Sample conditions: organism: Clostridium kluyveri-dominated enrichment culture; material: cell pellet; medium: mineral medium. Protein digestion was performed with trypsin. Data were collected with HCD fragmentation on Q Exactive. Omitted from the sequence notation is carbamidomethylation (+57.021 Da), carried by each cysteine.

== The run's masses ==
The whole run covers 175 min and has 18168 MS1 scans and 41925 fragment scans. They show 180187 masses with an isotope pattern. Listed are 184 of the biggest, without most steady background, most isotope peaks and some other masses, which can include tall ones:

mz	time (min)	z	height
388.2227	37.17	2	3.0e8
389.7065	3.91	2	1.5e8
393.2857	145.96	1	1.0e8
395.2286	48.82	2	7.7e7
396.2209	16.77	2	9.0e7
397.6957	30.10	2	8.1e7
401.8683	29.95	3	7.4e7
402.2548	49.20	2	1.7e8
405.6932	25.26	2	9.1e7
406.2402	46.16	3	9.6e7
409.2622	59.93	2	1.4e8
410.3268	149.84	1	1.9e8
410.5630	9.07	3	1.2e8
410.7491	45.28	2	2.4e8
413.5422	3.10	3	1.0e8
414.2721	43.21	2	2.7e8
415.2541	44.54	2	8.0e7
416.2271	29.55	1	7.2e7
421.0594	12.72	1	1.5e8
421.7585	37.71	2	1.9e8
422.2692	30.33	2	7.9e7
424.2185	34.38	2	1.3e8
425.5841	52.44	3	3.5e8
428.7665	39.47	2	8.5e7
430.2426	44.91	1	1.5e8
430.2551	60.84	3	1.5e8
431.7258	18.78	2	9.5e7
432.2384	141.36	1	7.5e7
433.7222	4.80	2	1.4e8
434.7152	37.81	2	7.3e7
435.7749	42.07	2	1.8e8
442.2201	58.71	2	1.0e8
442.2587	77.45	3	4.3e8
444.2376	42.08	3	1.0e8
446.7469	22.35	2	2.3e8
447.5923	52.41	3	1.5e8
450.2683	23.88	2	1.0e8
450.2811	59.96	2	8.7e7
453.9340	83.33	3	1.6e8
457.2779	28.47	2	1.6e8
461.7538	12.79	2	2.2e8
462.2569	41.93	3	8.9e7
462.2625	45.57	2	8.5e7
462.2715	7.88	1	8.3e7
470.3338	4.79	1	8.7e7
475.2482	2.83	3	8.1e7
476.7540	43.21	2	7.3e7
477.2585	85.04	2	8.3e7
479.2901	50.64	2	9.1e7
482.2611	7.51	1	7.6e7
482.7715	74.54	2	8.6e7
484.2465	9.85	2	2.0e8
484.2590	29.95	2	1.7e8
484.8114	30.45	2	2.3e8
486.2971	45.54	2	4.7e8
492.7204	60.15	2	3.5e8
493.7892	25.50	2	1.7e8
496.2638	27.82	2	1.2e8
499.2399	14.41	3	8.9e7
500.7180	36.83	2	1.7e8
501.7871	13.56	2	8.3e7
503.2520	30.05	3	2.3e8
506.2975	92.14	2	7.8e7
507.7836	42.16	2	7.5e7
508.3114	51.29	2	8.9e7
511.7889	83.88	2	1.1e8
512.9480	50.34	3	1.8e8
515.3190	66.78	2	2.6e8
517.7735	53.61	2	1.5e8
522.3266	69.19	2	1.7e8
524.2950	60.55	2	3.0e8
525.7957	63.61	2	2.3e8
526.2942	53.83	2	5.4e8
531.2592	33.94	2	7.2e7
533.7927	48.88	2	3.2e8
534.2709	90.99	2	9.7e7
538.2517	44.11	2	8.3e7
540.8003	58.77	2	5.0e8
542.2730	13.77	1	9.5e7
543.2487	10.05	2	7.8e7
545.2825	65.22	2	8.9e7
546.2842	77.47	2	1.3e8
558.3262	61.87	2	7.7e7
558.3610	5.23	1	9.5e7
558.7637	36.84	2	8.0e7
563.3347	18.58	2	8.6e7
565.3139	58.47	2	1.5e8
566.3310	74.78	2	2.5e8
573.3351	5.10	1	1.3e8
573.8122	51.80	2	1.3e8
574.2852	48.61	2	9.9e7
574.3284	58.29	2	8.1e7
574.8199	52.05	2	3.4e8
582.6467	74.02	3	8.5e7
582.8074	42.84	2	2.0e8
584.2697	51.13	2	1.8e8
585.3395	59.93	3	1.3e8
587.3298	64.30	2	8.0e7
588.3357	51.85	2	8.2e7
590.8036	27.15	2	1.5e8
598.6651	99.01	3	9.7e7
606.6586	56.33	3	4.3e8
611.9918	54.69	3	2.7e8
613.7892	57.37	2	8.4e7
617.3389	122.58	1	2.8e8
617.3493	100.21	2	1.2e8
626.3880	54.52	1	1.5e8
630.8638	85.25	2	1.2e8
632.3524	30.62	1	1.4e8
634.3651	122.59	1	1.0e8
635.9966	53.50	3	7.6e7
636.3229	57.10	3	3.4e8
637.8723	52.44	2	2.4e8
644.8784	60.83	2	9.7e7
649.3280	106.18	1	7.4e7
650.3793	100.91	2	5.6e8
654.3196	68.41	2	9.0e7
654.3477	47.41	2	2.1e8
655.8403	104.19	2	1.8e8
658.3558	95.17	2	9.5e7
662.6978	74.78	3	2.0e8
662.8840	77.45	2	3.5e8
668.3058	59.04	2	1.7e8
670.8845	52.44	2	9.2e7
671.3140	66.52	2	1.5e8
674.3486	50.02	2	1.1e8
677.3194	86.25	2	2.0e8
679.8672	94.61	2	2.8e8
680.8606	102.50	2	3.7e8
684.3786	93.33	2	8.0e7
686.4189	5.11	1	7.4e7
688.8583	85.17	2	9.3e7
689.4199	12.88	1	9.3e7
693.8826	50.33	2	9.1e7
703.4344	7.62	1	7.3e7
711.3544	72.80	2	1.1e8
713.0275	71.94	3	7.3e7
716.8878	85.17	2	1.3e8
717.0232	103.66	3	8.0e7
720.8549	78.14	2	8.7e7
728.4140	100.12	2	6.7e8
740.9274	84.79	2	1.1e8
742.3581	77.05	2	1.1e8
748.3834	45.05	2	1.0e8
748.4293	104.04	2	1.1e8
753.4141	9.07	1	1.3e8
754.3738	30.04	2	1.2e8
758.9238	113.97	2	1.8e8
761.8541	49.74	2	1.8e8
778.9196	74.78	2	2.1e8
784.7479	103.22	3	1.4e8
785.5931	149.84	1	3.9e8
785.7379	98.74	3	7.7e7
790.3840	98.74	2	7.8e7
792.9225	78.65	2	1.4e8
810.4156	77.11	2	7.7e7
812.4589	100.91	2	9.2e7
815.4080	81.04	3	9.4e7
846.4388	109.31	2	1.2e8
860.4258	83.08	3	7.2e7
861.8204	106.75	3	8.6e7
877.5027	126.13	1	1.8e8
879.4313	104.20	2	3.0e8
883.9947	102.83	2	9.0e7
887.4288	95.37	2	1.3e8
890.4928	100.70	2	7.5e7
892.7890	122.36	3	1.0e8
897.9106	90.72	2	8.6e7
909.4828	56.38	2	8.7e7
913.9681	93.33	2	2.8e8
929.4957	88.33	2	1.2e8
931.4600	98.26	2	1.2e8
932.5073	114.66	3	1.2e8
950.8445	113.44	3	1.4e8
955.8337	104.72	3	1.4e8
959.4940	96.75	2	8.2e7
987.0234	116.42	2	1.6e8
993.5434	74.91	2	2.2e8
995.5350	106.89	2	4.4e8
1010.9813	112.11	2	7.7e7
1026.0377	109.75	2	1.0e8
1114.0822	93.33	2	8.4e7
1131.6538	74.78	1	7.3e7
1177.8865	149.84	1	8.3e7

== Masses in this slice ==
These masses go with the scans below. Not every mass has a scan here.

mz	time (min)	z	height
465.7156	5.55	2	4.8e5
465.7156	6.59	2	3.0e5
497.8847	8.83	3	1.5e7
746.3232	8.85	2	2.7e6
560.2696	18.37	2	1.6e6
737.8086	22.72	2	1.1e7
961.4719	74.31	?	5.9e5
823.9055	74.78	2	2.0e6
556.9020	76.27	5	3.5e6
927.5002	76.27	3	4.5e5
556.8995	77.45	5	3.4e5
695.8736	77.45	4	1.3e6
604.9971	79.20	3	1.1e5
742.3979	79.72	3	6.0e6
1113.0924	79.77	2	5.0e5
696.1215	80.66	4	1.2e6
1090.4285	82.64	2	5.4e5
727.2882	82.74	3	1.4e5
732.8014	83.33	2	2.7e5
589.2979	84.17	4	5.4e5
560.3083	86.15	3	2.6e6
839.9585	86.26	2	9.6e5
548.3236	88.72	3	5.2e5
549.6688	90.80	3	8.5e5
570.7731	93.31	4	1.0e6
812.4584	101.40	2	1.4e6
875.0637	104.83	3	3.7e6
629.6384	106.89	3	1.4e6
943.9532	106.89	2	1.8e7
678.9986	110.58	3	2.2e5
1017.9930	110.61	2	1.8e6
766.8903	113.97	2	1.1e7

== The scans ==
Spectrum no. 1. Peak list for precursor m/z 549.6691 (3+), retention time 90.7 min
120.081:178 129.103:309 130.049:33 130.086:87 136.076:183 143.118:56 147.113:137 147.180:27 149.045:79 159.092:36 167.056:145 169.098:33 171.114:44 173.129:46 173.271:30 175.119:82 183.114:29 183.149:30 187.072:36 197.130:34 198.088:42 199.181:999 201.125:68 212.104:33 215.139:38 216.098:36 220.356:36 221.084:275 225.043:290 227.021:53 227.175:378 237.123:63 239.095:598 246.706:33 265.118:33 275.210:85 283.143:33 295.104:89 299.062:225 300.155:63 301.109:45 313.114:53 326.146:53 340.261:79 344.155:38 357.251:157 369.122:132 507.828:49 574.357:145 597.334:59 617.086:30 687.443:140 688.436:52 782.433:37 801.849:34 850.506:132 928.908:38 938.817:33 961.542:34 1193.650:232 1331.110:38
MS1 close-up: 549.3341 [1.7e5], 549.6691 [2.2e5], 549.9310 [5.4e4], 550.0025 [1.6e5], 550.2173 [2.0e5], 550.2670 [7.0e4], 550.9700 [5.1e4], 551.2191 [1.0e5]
Peaks accounted for:
129.103,y1-H2O
130.086,y1-NH3
136.076,immonium Y
143.118,int IG-CO
147.113,y1
171.114,int IG
187.072,int GE
198.088,int GGT-H2O
199.181,a2
216.098,int GGT
227.175,b2
275.210,y2
300.155,int LGE
340.261,b3
344.155,int GGTQ
574.357,y5
597.334,y11^2
687.443,y6
850.506,y7
961.542,y8-NH3
1193.650,y11
Ranked matches:
1) IILIGGTQYLGEIKK selected as M+1 (confidence 0.99)

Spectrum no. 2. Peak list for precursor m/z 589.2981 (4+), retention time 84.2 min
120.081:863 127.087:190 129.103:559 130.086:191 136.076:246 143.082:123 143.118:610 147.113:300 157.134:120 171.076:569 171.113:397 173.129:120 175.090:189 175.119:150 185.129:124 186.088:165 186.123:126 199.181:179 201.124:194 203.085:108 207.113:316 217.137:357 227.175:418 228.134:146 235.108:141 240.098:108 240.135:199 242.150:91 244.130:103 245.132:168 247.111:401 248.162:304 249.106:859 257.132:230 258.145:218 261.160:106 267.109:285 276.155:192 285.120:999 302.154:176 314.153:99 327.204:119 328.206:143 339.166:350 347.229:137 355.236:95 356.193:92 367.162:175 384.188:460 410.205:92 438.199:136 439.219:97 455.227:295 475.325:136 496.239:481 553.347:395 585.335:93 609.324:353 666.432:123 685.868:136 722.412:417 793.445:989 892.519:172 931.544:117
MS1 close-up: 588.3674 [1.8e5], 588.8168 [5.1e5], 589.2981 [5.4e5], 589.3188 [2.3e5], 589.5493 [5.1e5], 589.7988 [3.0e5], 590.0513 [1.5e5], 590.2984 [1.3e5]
Peaks accounted for:
120.081,immonium F
129.103,y1-H2O
130.086,y1-NH3
143.118,a2
147.113,y1
171.113,b2
248.162,y2
302.154,b3
347.229,y3
475.325,y4
685.868,y13^2
931.544,y8
Ranked matches:
1) VAMLSFSTM[+15.9949]GSASHELVDKVTK (confidence 0.85)

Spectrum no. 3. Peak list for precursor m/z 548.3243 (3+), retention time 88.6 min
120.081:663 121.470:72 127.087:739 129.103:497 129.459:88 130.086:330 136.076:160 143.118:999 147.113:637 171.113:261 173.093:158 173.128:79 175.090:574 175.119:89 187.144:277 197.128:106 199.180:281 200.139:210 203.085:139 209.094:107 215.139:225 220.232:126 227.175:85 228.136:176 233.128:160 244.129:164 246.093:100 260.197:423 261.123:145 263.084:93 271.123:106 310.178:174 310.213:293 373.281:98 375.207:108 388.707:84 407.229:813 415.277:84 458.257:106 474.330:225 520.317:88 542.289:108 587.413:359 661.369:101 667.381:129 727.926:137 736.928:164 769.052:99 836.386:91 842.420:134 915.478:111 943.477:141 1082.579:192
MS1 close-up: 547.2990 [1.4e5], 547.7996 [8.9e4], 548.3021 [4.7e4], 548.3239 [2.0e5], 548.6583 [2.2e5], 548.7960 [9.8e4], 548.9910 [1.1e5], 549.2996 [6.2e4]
Peaks accounted for:
129.103,y1-H2O
130.086,y1-NH3
143.118,a2
147.113,y1
171.113,b2
187.144,y3^2
260.197,y2
373.281,y3
458.257,b4
474.330,y4
587.413,y5
727.926,y13-H2O^2
736.928,y13^2
842.420,b8
Ranked matches:
1) AVMRPTEGTILTIIK (confidence 0.99)

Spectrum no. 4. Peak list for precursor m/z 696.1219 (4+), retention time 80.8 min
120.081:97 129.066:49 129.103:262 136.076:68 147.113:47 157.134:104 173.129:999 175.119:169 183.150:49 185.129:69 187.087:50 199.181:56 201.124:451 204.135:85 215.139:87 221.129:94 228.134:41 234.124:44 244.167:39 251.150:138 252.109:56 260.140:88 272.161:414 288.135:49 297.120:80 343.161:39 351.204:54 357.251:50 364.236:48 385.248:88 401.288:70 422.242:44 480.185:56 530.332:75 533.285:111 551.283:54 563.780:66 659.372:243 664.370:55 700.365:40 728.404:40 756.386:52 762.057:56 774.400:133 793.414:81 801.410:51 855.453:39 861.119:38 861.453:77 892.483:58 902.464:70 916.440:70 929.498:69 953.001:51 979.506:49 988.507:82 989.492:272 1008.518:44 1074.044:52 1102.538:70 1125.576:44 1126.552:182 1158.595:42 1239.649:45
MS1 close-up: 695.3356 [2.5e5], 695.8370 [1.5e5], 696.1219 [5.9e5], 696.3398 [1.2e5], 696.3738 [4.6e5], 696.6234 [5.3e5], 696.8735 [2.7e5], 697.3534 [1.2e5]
Peaks accounted for:
157.134,int LA-CO
173.129,a2
175.119,y1
185.129,int LA
201.124,b2
215.139,int TL
244.167,a3
251.150,int LH
252.109,int HN
272.161,b3
357.251,a4
364.236,int LLH
385.248,b4
401.288,y3
530.332,y4
563.780,y9^2
659.372,y5
756.386,y6-H2O
762.057,y20^3
774.400,y6
861.119,y23^3
861.453,y23^3 iso1
902.464,y7
953.001,y17^2
989.492,y8
1008.518,y18-NH3^2
1074.044,y19^2
1126.552,y9
1239.649,y10
Ranked matches:
1) SLALLHNQGSGHTLIIHSQN[+0.9840]EEIIR (confidence 0.99)

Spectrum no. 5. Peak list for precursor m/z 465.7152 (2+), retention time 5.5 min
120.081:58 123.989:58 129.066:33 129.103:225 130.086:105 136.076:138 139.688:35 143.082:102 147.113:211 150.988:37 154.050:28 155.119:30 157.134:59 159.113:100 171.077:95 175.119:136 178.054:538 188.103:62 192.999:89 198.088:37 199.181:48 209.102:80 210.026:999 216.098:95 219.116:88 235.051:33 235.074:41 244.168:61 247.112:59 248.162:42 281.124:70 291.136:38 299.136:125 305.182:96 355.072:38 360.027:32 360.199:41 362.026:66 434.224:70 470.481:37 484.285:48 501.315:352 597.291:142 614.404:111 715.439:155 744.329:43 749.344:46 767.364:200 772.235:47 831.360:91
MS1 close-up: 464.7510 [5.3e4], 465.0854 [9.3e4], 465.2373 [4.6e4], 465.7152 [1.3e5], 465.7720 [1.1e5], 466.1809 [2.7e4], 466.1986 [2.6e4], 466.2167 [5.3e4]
Peaks accounted for:
129.103,y1-H2O
130.086,y1-NH3
136.076,immonium Y
147.113,y1
159.113,a2
209.102,y4-NH3^2
248.162,y2
305.182,y3
434.224,y4
597.291,y5
744.329,y6
767.364,y7-CH4SO
831.360,y7
Ranked matches:
1) VSM[+15.9949]YEGTK (confidence 0.99)

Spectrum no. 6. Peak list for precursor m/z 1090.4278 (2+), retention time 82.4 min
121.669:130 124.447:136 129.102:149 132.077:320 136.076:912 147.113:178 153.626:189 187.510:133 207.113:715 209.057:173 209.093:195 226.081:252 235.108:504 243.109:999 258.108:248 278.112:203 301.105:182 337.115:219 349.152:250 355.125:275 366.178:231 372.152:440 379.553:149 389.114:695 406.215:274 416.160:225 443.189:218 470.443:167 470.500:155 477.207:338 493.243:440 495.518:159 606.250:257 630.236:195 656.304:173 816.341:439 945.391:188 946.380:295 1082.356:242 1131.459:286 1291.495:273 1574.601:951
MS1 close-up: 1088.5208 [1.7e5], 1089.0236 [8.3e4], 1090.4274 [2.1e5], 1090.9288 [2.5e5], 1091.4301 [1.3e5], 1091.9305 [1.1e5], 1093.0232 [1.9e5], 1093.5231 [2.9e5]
Peaks accounted for:
129.102,y1-H2O
136.076,immonium Y
147.113,y1
207.113,a2
235.108,b2
243.109,int NQ
258.108,int QE
278.112,int YN
349.152,b3
372.152,int NQE
406.215,y3
477.207,b4
493.243,y4
606.250,b5
630.236,int PDACW
656.304,y5
816.341,y6
945.391,y7
1131.459,y8
1291.495,y9
1574.601,y12
Ranked matches:
1) AYNQEPDACWECYSCVK (confidence 0.99)

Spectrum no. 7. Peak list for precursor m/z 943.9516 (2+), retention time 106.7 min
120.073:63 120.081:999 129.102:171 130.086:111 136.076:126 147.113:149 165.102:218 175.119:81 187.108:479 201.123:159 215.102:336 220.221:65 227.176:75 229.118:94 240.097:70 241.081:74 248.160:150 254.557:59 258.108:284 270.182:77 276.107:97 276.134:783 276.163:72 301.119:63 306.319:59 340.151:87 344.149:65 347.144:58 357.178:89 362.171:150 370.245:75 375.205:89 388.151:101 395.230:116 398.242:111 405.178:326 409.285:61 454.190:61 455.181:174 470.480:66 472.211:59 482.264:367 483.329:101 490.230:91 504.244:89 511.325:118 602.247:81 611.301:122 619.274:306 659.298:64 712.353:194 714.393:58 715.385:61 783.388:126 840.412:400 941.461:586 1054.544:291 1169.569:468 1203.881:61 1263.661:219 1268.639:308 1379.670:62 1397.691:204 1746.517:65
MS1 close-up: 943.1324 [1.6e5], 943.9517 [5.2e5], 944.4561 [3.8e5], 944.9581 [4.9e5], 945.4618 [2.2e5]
Peaks accounted for:
120.081,immonium F
129.102,y1-H2O
130.086,y1-NH3
147.113,y1
187.108,a2
201.123,int EV-CO
215.102,b2
229.118,int EV
240.097,int QE-H2O
248.160,y2
258.108,int QE
276.134,int FQ
357.178,int QEV
362.171,b3
375.205,int VFQ
395.230,y3
405.178,int FQE
482.264,y4
490.230,b4
504.244,int VFQE
602.247,b5-NH3
611.301,y5
619.274,b5
712.353,y6
783.388,y7
840.412,y8
941.461,y9
1054.544,y10
1169.569,y11
1268.639,y12
1379.670,y13-H2O
1397.691,y13
Ranked matches:
1) DVFQEVDITGATESFTK (confidence 0.99)

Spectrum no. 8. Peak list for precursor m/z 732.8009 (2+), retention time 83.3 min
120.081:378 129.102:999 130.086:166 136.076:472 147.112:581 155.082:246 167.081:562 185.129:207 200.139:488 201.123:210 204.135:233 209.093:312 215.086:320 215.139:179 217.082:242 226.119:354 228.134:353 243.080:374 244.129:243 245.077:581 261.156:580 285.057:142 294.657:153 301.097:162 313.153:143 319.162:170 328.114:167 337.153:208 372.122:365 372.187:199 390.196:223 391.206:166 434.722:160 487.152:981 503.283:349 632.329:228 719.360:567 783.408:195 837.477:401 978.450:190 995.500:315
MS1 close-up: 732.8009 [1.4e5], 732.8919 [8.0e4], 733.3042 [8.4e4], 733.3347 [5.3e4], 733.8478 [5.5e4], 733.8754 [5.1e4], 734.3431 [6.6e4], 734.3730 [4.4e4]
Peaks accounted for:
129.102,y1-H2O
130.086,y1-NH3
147.112,y1
215.086,a2
243.080,b2
244.129,y2-NH3
261.156,y2
372.122,b3
372.187,y3-H2O
390.196,y3
487.152,b4
503.283,y4
632.329,y5
719.360,y6
978.450,y8
Ranked matches:
1) [-17.0265]-QMEDMQSELENK (confidence 0.99)

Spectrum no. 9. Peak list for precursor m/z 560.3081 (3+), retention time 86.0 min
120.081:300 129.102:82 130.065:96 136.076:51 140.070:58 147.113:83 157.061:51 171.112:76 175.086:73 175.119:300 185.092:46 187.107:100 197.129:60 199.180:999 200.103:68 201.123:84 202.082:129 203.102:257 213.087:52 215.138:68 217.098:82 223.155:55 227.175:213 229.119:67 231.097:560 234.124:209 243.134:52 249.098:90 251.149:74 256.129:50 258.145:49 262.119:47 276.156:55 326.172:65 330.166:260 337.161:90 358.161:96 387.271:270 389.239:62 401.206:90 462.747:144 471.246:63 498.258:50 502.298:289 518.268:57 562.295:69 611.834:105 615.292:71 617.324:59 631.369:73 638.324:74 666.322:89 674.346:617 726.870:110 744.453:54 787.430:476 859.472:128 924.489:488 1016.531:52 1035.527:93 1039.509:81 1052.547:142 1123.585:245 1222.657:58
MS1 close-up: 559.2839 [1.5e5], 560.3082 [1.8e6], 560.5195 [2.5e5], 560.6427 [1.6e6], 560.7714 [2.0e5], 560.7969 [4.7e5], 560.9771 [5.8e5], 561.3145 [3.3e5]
Peaks accounted for:
171.112,int VA
175.119,y1
197.129,int IT-H2O
199.180,a2
200.103,int AQ
201.123,int EV-CO
203.102,int TE-CO
213.087,int TE-H2O
215.138,int IT
223.155,int HL-CO
227.175,b2
229.119,int EV
231.097,int TE
251.149,int HL
330.166,int TEV
337.161,int AQH
387.271,y3
462.747,y8^2
502.298,y4
518.268,y9-NH3^2
562.295,y10^2
611.834,y11^2
617.324,y5
674.346,y6
726.870,y13^2
787.430,y7
924.489,y8
1035.527,y9-NH3
1052.547,y9
1123.585,y10
1222.657,y11
Ranked matches:
1) IITEVAQHLGDDIVR (confidence 0.99)

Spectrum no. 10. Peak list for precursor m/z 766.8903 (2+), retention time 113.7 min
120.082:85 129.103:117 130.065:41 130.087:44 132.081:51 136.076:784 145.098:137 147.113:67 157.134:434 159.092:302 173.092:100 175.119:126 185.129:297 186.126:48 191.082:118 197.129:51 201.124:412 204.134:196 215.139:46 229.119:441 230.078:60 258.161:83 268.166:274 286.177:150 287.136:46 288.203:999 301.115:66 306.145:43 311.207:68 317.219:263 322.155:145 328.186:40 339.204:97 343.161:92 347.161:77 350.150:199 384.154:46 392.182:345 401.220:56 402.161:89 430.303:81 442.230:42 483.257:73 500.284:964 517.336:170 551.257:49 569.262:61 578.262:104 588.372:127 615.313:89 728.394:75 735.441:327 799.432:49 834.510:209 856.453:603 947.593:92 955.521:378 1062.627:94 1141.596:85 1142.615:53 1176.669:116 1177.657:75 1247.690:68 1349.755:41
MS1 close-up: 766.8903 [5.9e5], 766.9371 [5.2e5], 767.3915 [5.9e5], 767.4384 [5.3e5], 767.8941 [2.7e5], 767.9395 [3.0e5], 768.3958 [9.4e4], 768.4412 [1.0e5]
Peaks accounted for:
136.076,immonium Y
157.134,int AL-CO
159.092,immonium W
175.119,y1
185.129,int AL
201.124,a2
229.119,b2
288.203,y2
322.155,int YW-CO
350.150,int YW
392.182,b3
483.257,y4-NH3
500.284,y4
578.262,b4
615.313,y5
728.394,y6
799.432,y7
856.453,y8
955.521,y9
1141.596,y10
Ranked matches:
1) DIYWVGALDPDLR (confidence 0.99)

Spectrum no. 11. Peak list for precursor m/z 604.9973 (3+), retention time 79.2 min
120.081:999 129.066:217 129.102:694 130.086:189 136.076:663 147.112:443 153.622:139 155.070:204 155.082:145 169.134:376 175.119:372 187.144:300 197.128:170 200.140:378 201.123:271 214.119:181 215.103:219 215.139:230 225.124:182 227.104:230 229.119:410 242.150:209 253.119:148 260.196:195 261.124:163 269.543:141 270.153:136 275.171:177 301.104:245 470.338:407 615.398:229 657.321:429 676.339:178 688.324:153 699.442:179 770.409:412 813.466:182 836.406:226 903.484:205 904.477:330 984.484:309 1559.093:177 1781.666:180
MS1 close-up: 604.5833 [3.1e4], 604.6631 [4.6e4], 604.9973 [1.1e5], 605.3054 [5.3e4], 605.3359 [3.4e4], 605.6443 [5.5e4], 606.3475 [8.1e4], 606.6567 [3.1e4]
Peaks accounted for:
129.102,y1-H2O
130.086,y1-NH3
147.112,y1
187.144,y3^2
260.196,y2
470.338,y4
657.321,b5
699.442,y7
770.409,b6
984.484,b8
Ranked matches:
1) IREEEIVDEASAPIIK selected as M+1 (confidence 0.99)

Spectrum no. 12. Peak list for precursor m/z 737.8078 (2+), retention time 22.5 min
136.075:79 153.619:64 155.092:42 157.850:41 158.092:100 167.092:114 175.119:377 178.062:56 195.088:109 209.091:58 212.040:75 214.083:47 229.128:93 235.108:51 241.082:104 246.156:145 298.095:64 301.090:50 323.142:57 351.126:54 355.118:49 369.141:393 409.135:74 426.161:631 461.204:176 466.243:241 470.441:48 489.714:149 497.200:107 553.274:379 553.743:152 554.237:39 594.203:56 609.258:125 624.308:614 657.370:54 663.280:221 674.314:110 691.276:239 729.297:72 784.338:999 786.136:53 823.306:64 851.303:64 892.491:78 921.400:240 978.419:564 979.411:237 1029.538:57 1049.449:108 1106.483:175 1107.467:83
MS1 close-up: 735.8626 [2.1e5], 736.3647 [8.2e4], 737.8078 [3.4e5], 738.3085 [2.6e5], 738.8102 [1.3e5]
Peaks accounted for:
136.075,immonium Y
158.092,y1-NH3
167.092,int GH-CO
175.119,y1
195.088,int GH
229.128,y2-NH3
235.108,int YA
241.082,b2
246.156,y2
298.095,int HC
351.126,b3-H2O
355.118,int GHC
369.141,b3
409.135,b4-NH3
426.161,b4
461.204,y8^2
466.243,y4
489.714,y9^2
497.200,b5
553.274,y5
553.743,y11^2
609.258,y12-NH3^2
624.308,y6
663.280,a7
691.276,b7
729.297,parent-NH3^2
784.338,y7
851.303,b8
921.400,y8
978.419,y9
1049.449,y10
1106.483,y11
Ranked matches:
1) [-17.0265]-QEQGAGHCASGYAR (confidence 0.99)

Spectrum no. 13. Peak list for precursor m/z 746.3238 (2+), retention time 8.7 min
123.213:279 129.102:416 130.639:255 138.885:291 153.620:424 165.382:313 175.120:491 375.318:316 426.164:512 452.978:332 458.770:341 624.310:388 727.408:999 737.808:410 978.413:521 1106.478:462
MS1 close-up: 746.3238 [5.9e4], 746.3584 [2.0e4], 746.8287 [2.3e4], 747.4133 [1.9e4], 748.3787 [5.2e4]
Against scan 12, this peptide measures about 17.03 Da heavier. Shared peaks include scan 12's y1, y6, y9 and y11.
Peaks accounted for:
175.120,y1
426.164,b4-NH3
624.310,y6
737.808,parent-NH3^2
978.413,y9
1106.478,y11
Ranked matches:
1) QEQGAGHCASGYAR (confidence 0.90)

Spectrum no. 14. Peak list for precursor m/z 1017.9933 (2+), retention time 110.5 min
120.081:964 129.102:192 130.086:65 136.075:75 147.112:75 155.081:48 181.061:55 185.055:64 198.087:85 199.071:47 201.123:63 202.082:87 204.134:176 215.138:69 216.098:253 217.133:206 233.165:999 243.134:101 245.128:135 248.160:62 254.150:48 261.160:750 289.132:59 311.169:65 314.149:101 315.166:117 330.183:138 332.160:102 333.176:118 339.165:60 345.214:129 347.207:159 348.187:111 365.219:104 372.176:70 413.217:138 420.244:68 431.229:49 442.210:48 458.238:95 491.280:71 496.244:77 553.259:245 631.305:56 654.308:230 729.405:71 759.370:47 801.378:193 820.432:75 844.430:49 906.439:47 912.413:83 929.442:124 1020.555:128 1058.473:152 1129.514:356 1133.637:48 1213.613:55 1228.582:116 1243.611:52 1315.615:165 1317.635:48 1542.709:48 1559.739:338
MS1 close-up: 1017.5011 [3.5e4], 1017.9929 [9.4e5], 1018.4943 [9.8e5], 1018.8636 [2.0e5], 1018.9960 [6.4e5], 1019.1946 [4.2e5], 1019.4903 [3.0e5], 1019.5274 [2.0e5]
Peaks accounted for:
120.081,immonium F
129.102,y1-H2O
130.086,y1-NH3
136.075,immonium Y
147.112,y1
198.087,int SQ-H2O
201.123,int LS
204.134,y2
216.098,int SQ
217.133,int PF-CO
233.165,a2
245.128,int PF
261.160,b2
314.149,int PFS-H2O
315.166,y3-H2O
330.183,b3-H2O
332.160,int PFS
333.176,y3
348.187,b3
431.229,int PFSV
458.238,b4-H2O
496.244,y4
553.259,y5
631.305,int PFSVAE
654.308,y6
801.378,y7
912.413,y8-NH3
929.442,y8
1058.473,y9
1129.514,y10
1228.582,y11
1315.615,y12
1542.709,y14-NH3
1559.739,y14
Ranked matches:
1) FLSQPFSVAEQFTGYEGK (confidence 0.99)

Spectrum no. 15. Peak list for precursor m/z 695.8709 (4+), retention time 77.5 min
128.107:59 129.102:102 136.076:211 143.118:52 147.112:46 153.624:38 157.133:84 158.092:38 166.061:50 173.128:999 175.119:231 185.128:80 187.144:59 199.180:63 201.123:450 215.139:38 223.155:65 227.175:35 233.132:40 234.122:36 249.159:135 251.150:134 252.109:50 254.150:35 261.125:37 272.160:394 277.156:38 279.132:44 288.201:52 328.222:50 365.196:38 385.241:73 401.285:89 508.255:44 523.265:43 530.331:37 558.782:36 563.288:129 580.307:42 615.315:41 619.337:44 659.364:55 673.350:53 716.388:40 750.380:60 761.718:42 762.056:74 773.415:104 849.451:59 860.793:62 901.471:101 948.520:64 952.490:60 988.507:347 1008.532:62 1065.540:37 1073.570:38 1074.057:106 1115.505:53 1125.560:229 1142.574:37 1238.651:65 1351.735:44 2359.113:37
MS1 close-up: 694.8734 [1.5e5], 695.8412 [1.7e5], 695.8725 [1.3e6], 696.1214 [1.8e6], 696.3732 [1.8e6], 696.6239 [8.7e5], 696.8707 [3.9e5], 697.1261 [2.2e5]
Against scan 4, the neutral mass is about 1.00 Da lighter. Recurring here: scan 4's b2, b3, b4, y1, y3, y4 and y5. Shifted by that mass, divided by the ion's charge: that scan's y7 to 901.471, y8 to 988.507, y9 to 1125.560, y9^2 to 563.288, y10 to 1238.651.
Peaks accounted for:
157.133,int LA-CO
158.092,y1-NH3
173.128,a2
175.119,y1
185.128,int LA
187.144,int TL-CO
199.180,int LL-CO
201.123,b2
215.139,int TL
223.155,int LH-CO
227.175,int LL
251.150,int LH
252.109,int HN
254.150,b3-H2O
272.160,b3
288.201,y2
328.222,int TLI
365.196,int LHN
385.241,b4
401.285,y3
530.331,y4
563.288,y9^2
659.364,y5
761.718,y20^3
762.056,y20^3 iso1
773.415,y6
860.793,y23^3
901.471,y7
952.490,y17^2
988.507,y8
1073.570,y19^2
1125.560,y9
1238.651,y10
1351.735,y11
Ranked matches:
1) SLALLHNQGSGHTLIIHSQNEEIIR (confidence 0.90)

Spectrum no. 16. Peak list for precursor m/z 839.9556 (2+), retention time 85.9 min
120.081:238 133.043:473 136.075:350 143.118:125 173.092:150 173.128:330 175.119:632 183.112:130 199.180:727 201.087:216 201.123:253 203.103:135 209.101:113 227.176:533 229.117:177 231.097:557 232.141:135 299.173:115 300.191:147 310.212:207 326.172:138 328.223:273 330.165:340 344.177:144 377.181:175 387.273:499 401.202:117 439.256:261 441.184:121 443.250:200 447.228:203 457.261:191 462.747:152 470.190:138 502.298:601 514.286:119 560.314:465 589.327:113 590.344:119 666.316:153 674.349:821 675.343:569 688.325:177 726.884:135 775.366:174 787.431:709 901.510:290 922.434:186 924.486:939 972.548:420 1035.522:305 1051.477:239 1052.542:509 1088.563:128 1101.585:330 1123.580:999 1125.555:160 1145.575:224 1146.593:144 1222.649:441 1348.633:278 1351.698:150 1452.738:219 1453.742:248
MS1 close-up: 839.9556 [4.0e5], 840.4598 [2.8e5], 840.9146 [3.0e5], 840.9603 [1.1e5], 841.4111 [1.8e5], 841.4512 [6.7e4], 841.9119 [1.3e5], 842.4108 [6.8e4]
Same neutral mass as scan 9, at another charge and at about the same time. The peaks in common include scan 9's y6, y7, y8, y8^2, y9, y10, y11 and y13^2.
Peaks accounted for:
175.119,y1
199.180,a2
201.123,int EV-CO
203.103,int TE-CO
227.176,b2
229.117,int EV
231.097,int TE
299.173,int VAQ
310.212,b3-H2O
328.223,b3
330.165,int TEV
387.273,y3
401.202,int TEVA
439.256,b4-H2O
443.250,int ITEV
457.261,b4
462.747,y8^2
502.298,y4
674.349,y6
726.884,y13^2
787.431,y7
924.486,y8
1035.522,y9-NH3
1052.542,y9
1123.580,y10
1222.649,y11
1351.698,y12
1452.738,y13
1453.742,y13 iso1
Ranked matches:
1) IITEVAQHLGDDIVR (confidence 0.99)
Likely also present: YSNNTEALLDLSQGR (2+), giving y2 232.141, y4 447.228, y5 560.314, y6 675.343, y8 901.510, y9 972.548, y10 1101.585

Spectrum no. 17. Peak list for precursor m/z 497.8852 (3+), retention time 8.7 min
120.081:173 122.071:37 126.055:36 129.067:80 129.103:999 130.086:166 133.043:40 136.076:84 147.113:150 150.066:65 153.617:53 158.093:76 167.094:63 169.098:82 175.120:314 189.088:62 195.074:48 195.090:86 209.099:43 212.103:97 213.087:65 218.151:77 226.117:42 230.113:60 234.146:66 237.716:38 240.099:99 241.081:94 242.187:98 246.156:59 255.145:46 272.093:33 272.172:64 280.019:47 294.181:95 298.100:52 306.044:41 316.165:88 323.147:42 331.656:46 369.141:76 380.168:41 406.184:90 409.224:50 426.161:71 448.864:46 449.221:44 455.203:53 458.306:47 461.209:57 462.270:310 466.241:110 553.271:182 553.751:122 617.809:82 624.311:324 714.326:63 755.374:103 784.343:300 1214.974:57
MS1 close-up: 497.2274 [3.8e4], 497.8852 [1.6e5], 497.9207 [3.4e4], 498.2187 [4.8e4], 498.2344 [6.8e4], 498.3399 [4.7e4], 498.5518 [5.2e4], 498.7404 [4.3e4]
Compared with scan 12, the neutral mass is about 17.03 Da heavier. The peaks in common include that scan's y1, y2, y4, y5, y6, y7, y8^2 and y11^2.
Peaks accounted for:
133.043,immonium C(cam)
136.076,immonium Y
158.093,y1-NH3
175.120,y1
230.113,a2
240.099,b2-H2O
241.081,b2-NH3
246.156,y2
323.147,int GAGH
369.141,b3-NH3
409.224,y3
426.161,b4-NH3
449.221,y4-NH3
455.203,y13^3
461.209,y8^2
466.241,y4
553.271,y5
553.751,y11^2
624.311,y6
784.343,y7
Ranked matches:
1) QEQGAGHCASGYAR (confidence 0.99)

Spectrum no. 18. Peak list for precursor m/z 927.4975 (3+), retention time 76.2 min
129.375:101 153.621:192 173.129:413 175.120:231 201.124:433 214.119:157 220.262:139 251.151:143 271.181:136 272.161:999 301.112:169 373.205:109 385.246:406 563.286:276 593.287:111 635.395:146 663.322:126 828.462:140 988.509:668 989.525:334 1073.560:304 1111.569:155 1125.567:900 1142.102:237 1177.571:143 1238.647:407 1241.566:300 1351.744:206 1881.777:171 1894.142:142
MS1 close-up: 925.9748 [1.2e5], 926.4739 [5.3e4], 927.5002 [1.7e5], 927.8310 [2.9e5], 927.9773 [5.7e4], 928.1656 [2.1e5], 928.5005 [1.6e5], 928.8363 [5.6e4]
Same neutral mass as scan 15, in a different charge state. Shared peaks include that scan's b4, y1, y8, y9, y9^2, y10, y11 and y19^2.
Peaks accounted for:
173.129,a2
175.120,y1
201.124,b2
251.151,int LH
271.181,y2-NH3
272.161,b3
385.246,b4
563.286,y9^2
635.395,b6
828.462,b16^2
988.509,y8
1073.560,y19^2
1125.567,y9
1142.102,y20^2
1238.647,y10
1351.744,y11
Ranked matches:
1) SLALLHNQGSGHTLIIHSQNEEIIR (confidence 0.90)

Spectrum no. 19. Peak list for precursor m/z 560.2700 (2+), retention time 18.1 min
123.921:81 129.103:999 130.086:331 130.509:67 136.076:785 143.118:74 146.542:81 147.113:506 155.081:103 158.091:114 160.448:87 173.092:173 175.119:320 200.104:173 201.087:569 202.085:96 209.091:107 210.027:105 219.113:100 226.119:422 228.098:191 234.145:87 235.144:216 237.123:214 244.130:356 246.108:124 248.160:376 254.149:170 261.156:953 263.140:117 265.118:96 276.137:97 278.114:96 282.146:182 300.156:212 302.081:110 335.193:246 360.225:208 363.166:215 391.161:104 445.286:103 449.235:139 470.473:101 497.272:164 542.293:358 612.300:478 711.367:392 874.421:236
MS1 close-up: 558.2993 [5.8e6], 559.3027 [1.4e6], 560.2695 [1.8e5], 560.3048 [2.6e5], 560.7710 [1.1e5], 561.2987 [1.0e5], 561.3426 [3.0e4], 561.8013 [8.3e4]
Peaks accounted for:
129.103,y1-H2O
130.086,y1-NH3
136.076,immonium Y
147.113,y1
228.098,b3-H2O
246.108,b3
248.160,y2
335.193,y3
391.161,b4-H2O
449.235,y4
612.300,y5
711.367,y6
Ranked matches:
1) SGTYVYNSTK (confidence 0.99)

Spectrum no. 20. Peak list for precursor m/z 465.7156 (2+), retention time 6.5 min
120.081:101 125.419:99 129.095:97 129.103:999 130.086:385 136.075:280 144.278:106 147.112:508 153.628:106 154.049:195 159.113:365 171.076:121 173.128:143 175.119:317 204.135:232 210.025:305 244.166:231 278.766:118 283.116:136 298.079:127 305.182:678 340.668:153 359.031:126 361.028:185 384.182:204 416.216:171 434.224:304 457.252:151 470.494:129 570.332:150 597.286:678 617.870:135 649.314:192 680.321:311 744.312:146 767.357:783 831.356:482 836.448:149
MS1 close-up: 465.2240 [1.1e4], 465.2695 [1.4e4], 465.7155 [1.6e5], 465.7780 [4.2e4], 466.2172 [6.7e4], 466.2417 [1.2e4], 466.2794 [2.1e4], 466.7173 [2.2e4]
The same precursor as scan 5. Shared peaks include that scan's y1, y3, y4, y5, y6 and y7.
Peaks accounted for:
129.103,y1-H2O
130.086,y1-NH3
136.075,immonium Y
147.112,y1
159.113,a2
305.182,y3
416.216,y4-H2O
434.224,y4
597.286,y5
680.321,y6-CH4SO
744.312,y6
767.357,y7-CH4SO
831.356,y7
Ranked matches:
1) VSM[+15.9949]YEGTK (confidence 0.99)

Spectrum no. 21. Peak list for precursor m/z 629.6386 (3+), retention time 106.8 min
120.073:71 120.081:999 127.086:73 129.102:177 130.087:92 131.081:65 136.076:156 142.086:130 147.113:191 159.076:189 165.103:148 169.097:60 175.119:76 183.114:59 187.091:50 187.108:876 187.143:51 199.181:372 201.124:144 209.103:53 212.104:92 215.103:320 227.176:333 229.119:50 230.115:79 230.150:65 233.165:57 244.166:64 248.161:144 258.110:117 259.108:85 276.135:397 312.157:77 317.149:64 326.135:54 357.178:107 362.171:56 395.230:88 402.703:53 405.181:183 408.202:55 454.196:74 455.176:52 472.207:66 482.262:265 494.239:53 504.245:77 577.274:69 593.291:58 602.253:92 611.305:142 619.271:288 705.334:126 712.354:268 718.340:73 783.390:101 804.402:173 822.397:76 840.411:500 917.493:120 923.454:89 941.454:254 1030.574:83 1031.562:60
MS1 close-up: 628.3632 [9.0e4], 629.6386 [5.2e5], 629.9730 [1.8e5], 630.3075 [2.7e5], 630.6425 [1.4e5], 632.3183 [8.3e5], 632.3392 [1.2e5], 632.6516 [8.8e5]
Same neutral mass as scan 7, in a different charge state and at about the same time. Shared peaks include that scan's y2, y3, y4, y5, y6, y7, y8 and y9.
Peaks accounted for:
120.081,immonium F
129.102,y1-H2O
130.087,y1-NH3
131.081,int TG-CO
147.113,y1
159.076,int TG
187.108,a2
201.124,int EV-CO
212.104,int TGA-H2O
215.103,b2
229.119,int EV
230.115,int TGA
230.150,y2-H2O
248.161,y2
258.110,int QE
276.135,int FQ
357.178,int QEV
362.171,b3
395.230,y3
405.181,int FQE
472.207,int QEVD
482.262,y4
504.245,int VFQE
593.291,y5-H2O
611.305,y5
619.271,b5
712.354,y6
718.340,b6
783.390,y7
822.397,y8-H2O
840.411,y8
923.454,y9-H2O
941.454,y9
Ranked matches:
1) DVFQEVDITGATESFTK (confidence 0.99)

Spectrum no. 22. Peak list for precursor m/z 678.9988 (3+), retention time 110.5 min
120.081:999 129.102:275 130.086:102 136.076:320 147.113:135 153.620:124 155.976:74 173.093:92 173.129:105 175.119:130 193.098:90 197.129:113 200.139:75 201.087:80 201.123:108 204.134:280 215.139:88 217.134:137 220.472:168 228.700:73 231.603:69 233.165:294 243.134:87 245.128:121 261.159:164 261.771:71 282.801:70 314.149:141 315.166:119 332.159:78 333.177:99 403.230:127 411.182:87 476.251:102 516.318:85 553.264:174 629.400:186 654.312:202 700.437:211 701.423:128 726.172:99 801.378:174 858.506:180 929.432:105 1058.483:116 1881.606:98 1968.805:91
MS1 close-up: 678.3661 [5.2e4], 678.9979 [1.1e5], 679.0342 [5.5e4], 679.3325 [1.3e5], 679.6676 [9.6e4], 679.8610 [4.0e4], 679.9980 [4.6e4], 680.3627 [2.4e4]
The same neutral mass as scan 14, in a different charge state and at about the same time. Shared peaks include scan 14's y1, y2, y3, y5, y6, y7, y8 and y9.
Peaks accounted for:
120.081,immonium F
129.102,y1-H2O
130.086,y1-NH3
136.076,immonium Y
147.113,y1
173.093,int AE-CO
173.129,int LS-CO
201.087,int AE
201.123,int LS
204.134,y2
217.134,int PF-CO
233.165,a2
245.128,int PF
261.159,b2
314.149,int PFS-H2O
315.166,y3-H2O
332.159,int PFS
333.177,y3
476.251,b4
553.264,y5
654.312,y6
801.378,y7
929.432,y8
1058.483,y9
Ranked matches:
1) FLSQPFSVAEQFTGYEGK (confidence 0.99)

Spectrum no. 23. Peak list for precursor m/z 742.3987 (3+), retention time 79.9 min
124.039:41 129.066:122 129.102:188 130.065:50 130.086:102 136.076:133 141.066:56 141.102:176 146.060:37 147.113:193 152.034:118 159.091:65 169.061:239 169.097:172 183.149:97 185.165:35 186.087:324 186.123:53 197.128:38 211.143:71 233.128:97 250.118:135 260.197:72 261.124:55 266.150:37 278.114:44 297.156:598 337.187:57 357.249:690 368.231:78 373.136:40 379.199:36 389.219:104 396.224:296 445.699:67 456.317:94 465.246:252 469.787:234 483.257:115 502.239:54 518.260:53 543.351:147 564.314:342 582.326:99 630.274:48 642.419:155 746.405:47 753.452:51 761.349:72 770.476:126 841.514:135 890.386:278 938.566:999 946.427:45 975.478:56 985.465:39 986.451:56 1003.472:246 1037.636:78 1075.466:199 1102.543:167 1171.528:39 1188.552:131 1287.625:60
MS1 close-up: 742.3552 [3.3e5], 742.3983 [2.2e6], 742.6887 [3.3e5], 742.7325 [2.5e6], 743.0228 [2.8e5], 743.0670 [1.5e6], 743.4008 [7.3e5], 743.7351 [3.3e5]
Peaks accounted for:
129.102,y1-H2O
130.086,y1-NH3
136.076,immonium Y
141.102,int PA-CO
147.113,y1
169.061,b2-NH3
169.097,int PA
183.149,int PL-CO
186.087,b2
197.128,int VP
211.143,int PL
233.128,int PY-CO
260.197,y2
261.124,int PY
297.156,int PAQ
357.249,y3
373.136,int ENE
389.219,int PYK
396.224,int VPAQ
456.317,y4
469.787,y9^2
483.257,int PAQVS
518.260,int PYKE
543.351,y5
582.326,int PAQVSV
642.419,y6
753.452,y7-NH3
761.349,int PYKENE
770.476,y7
841.514,y8
938.566,y9
946.427,b8
1037.636,y10
1075.466,b9
1171.528,b10-NH3
1188.552,b10
1287.625,b11
Ranked matches:
1) GQPYKENEELVPAQVSVPLK (confidence 0.99)

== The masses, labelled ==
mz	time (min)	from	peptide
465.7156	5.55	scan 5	VSM[+15.9949]YEGTK
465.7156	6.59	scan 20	VSM[+15.9949]YEGTK
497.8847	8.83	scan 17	QEQGAGHCASGYAR
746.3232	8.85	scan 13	QEQGAGHCASGYAR
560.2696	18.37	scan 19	SGTYVYNSTK
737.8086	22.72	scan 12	[-17.0265]-QEQGAGHCASGYAR
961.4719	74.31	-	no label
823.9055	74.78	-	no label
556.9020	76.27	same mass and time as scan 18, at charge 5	SLALLHNQGSGHTLIIHSQNEEIIR
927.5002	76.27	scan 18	SLALLHNQGSGHTLIIHSQNEEIIR
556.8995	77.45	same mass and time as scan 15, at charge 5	SLALLHNQGSGHTLIIHSQNEEIIR
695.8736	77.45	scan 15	SLALLHNQGSGHTLIIHSQNEEIIR
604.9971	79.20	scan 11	IREEEIVDEASAPIIK selected as M+1
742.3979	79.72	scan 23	GQPYKENEELVPAQVSVPLK
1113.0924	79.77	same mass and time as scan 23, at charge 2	GQPYKENEELVPAQVSVPLK
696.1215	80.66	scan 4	SLALLHNQGSGHTLIIHSQN[+0.9840]EEIIR
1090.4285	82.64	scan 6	AYNQEPDACWECYSCVK
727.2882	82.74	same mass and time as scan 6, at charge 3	AYNQEPDACWECYSCVK
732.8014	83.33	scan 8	[-17.0265]-QMEDMQSELENK
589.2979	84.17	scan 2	VAMLSFSTM[+15.9949]GSASHELVDKVTK
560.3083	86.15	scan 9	IITEVAQHLGDDIVR
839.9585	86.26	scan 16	IITEVAQHLGDDIVR
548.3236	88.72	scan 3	AVMRPTEGTILTIIK
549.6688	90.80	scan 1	IILIGGTQYLGEIKK selected as M+1
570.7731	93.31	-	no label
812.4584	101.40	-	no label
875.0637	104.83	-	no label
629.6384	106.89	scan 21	DVFQEVDITGATESFTK
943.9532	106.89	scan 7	DVFQEVDITGATESFTK
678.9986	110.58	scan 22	FLSQPFSVAEQFTGYEGK
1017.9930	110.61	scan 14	FLSQPFSVAEQFTGYEGK
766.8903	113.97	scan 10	DIYWVGALDPDLR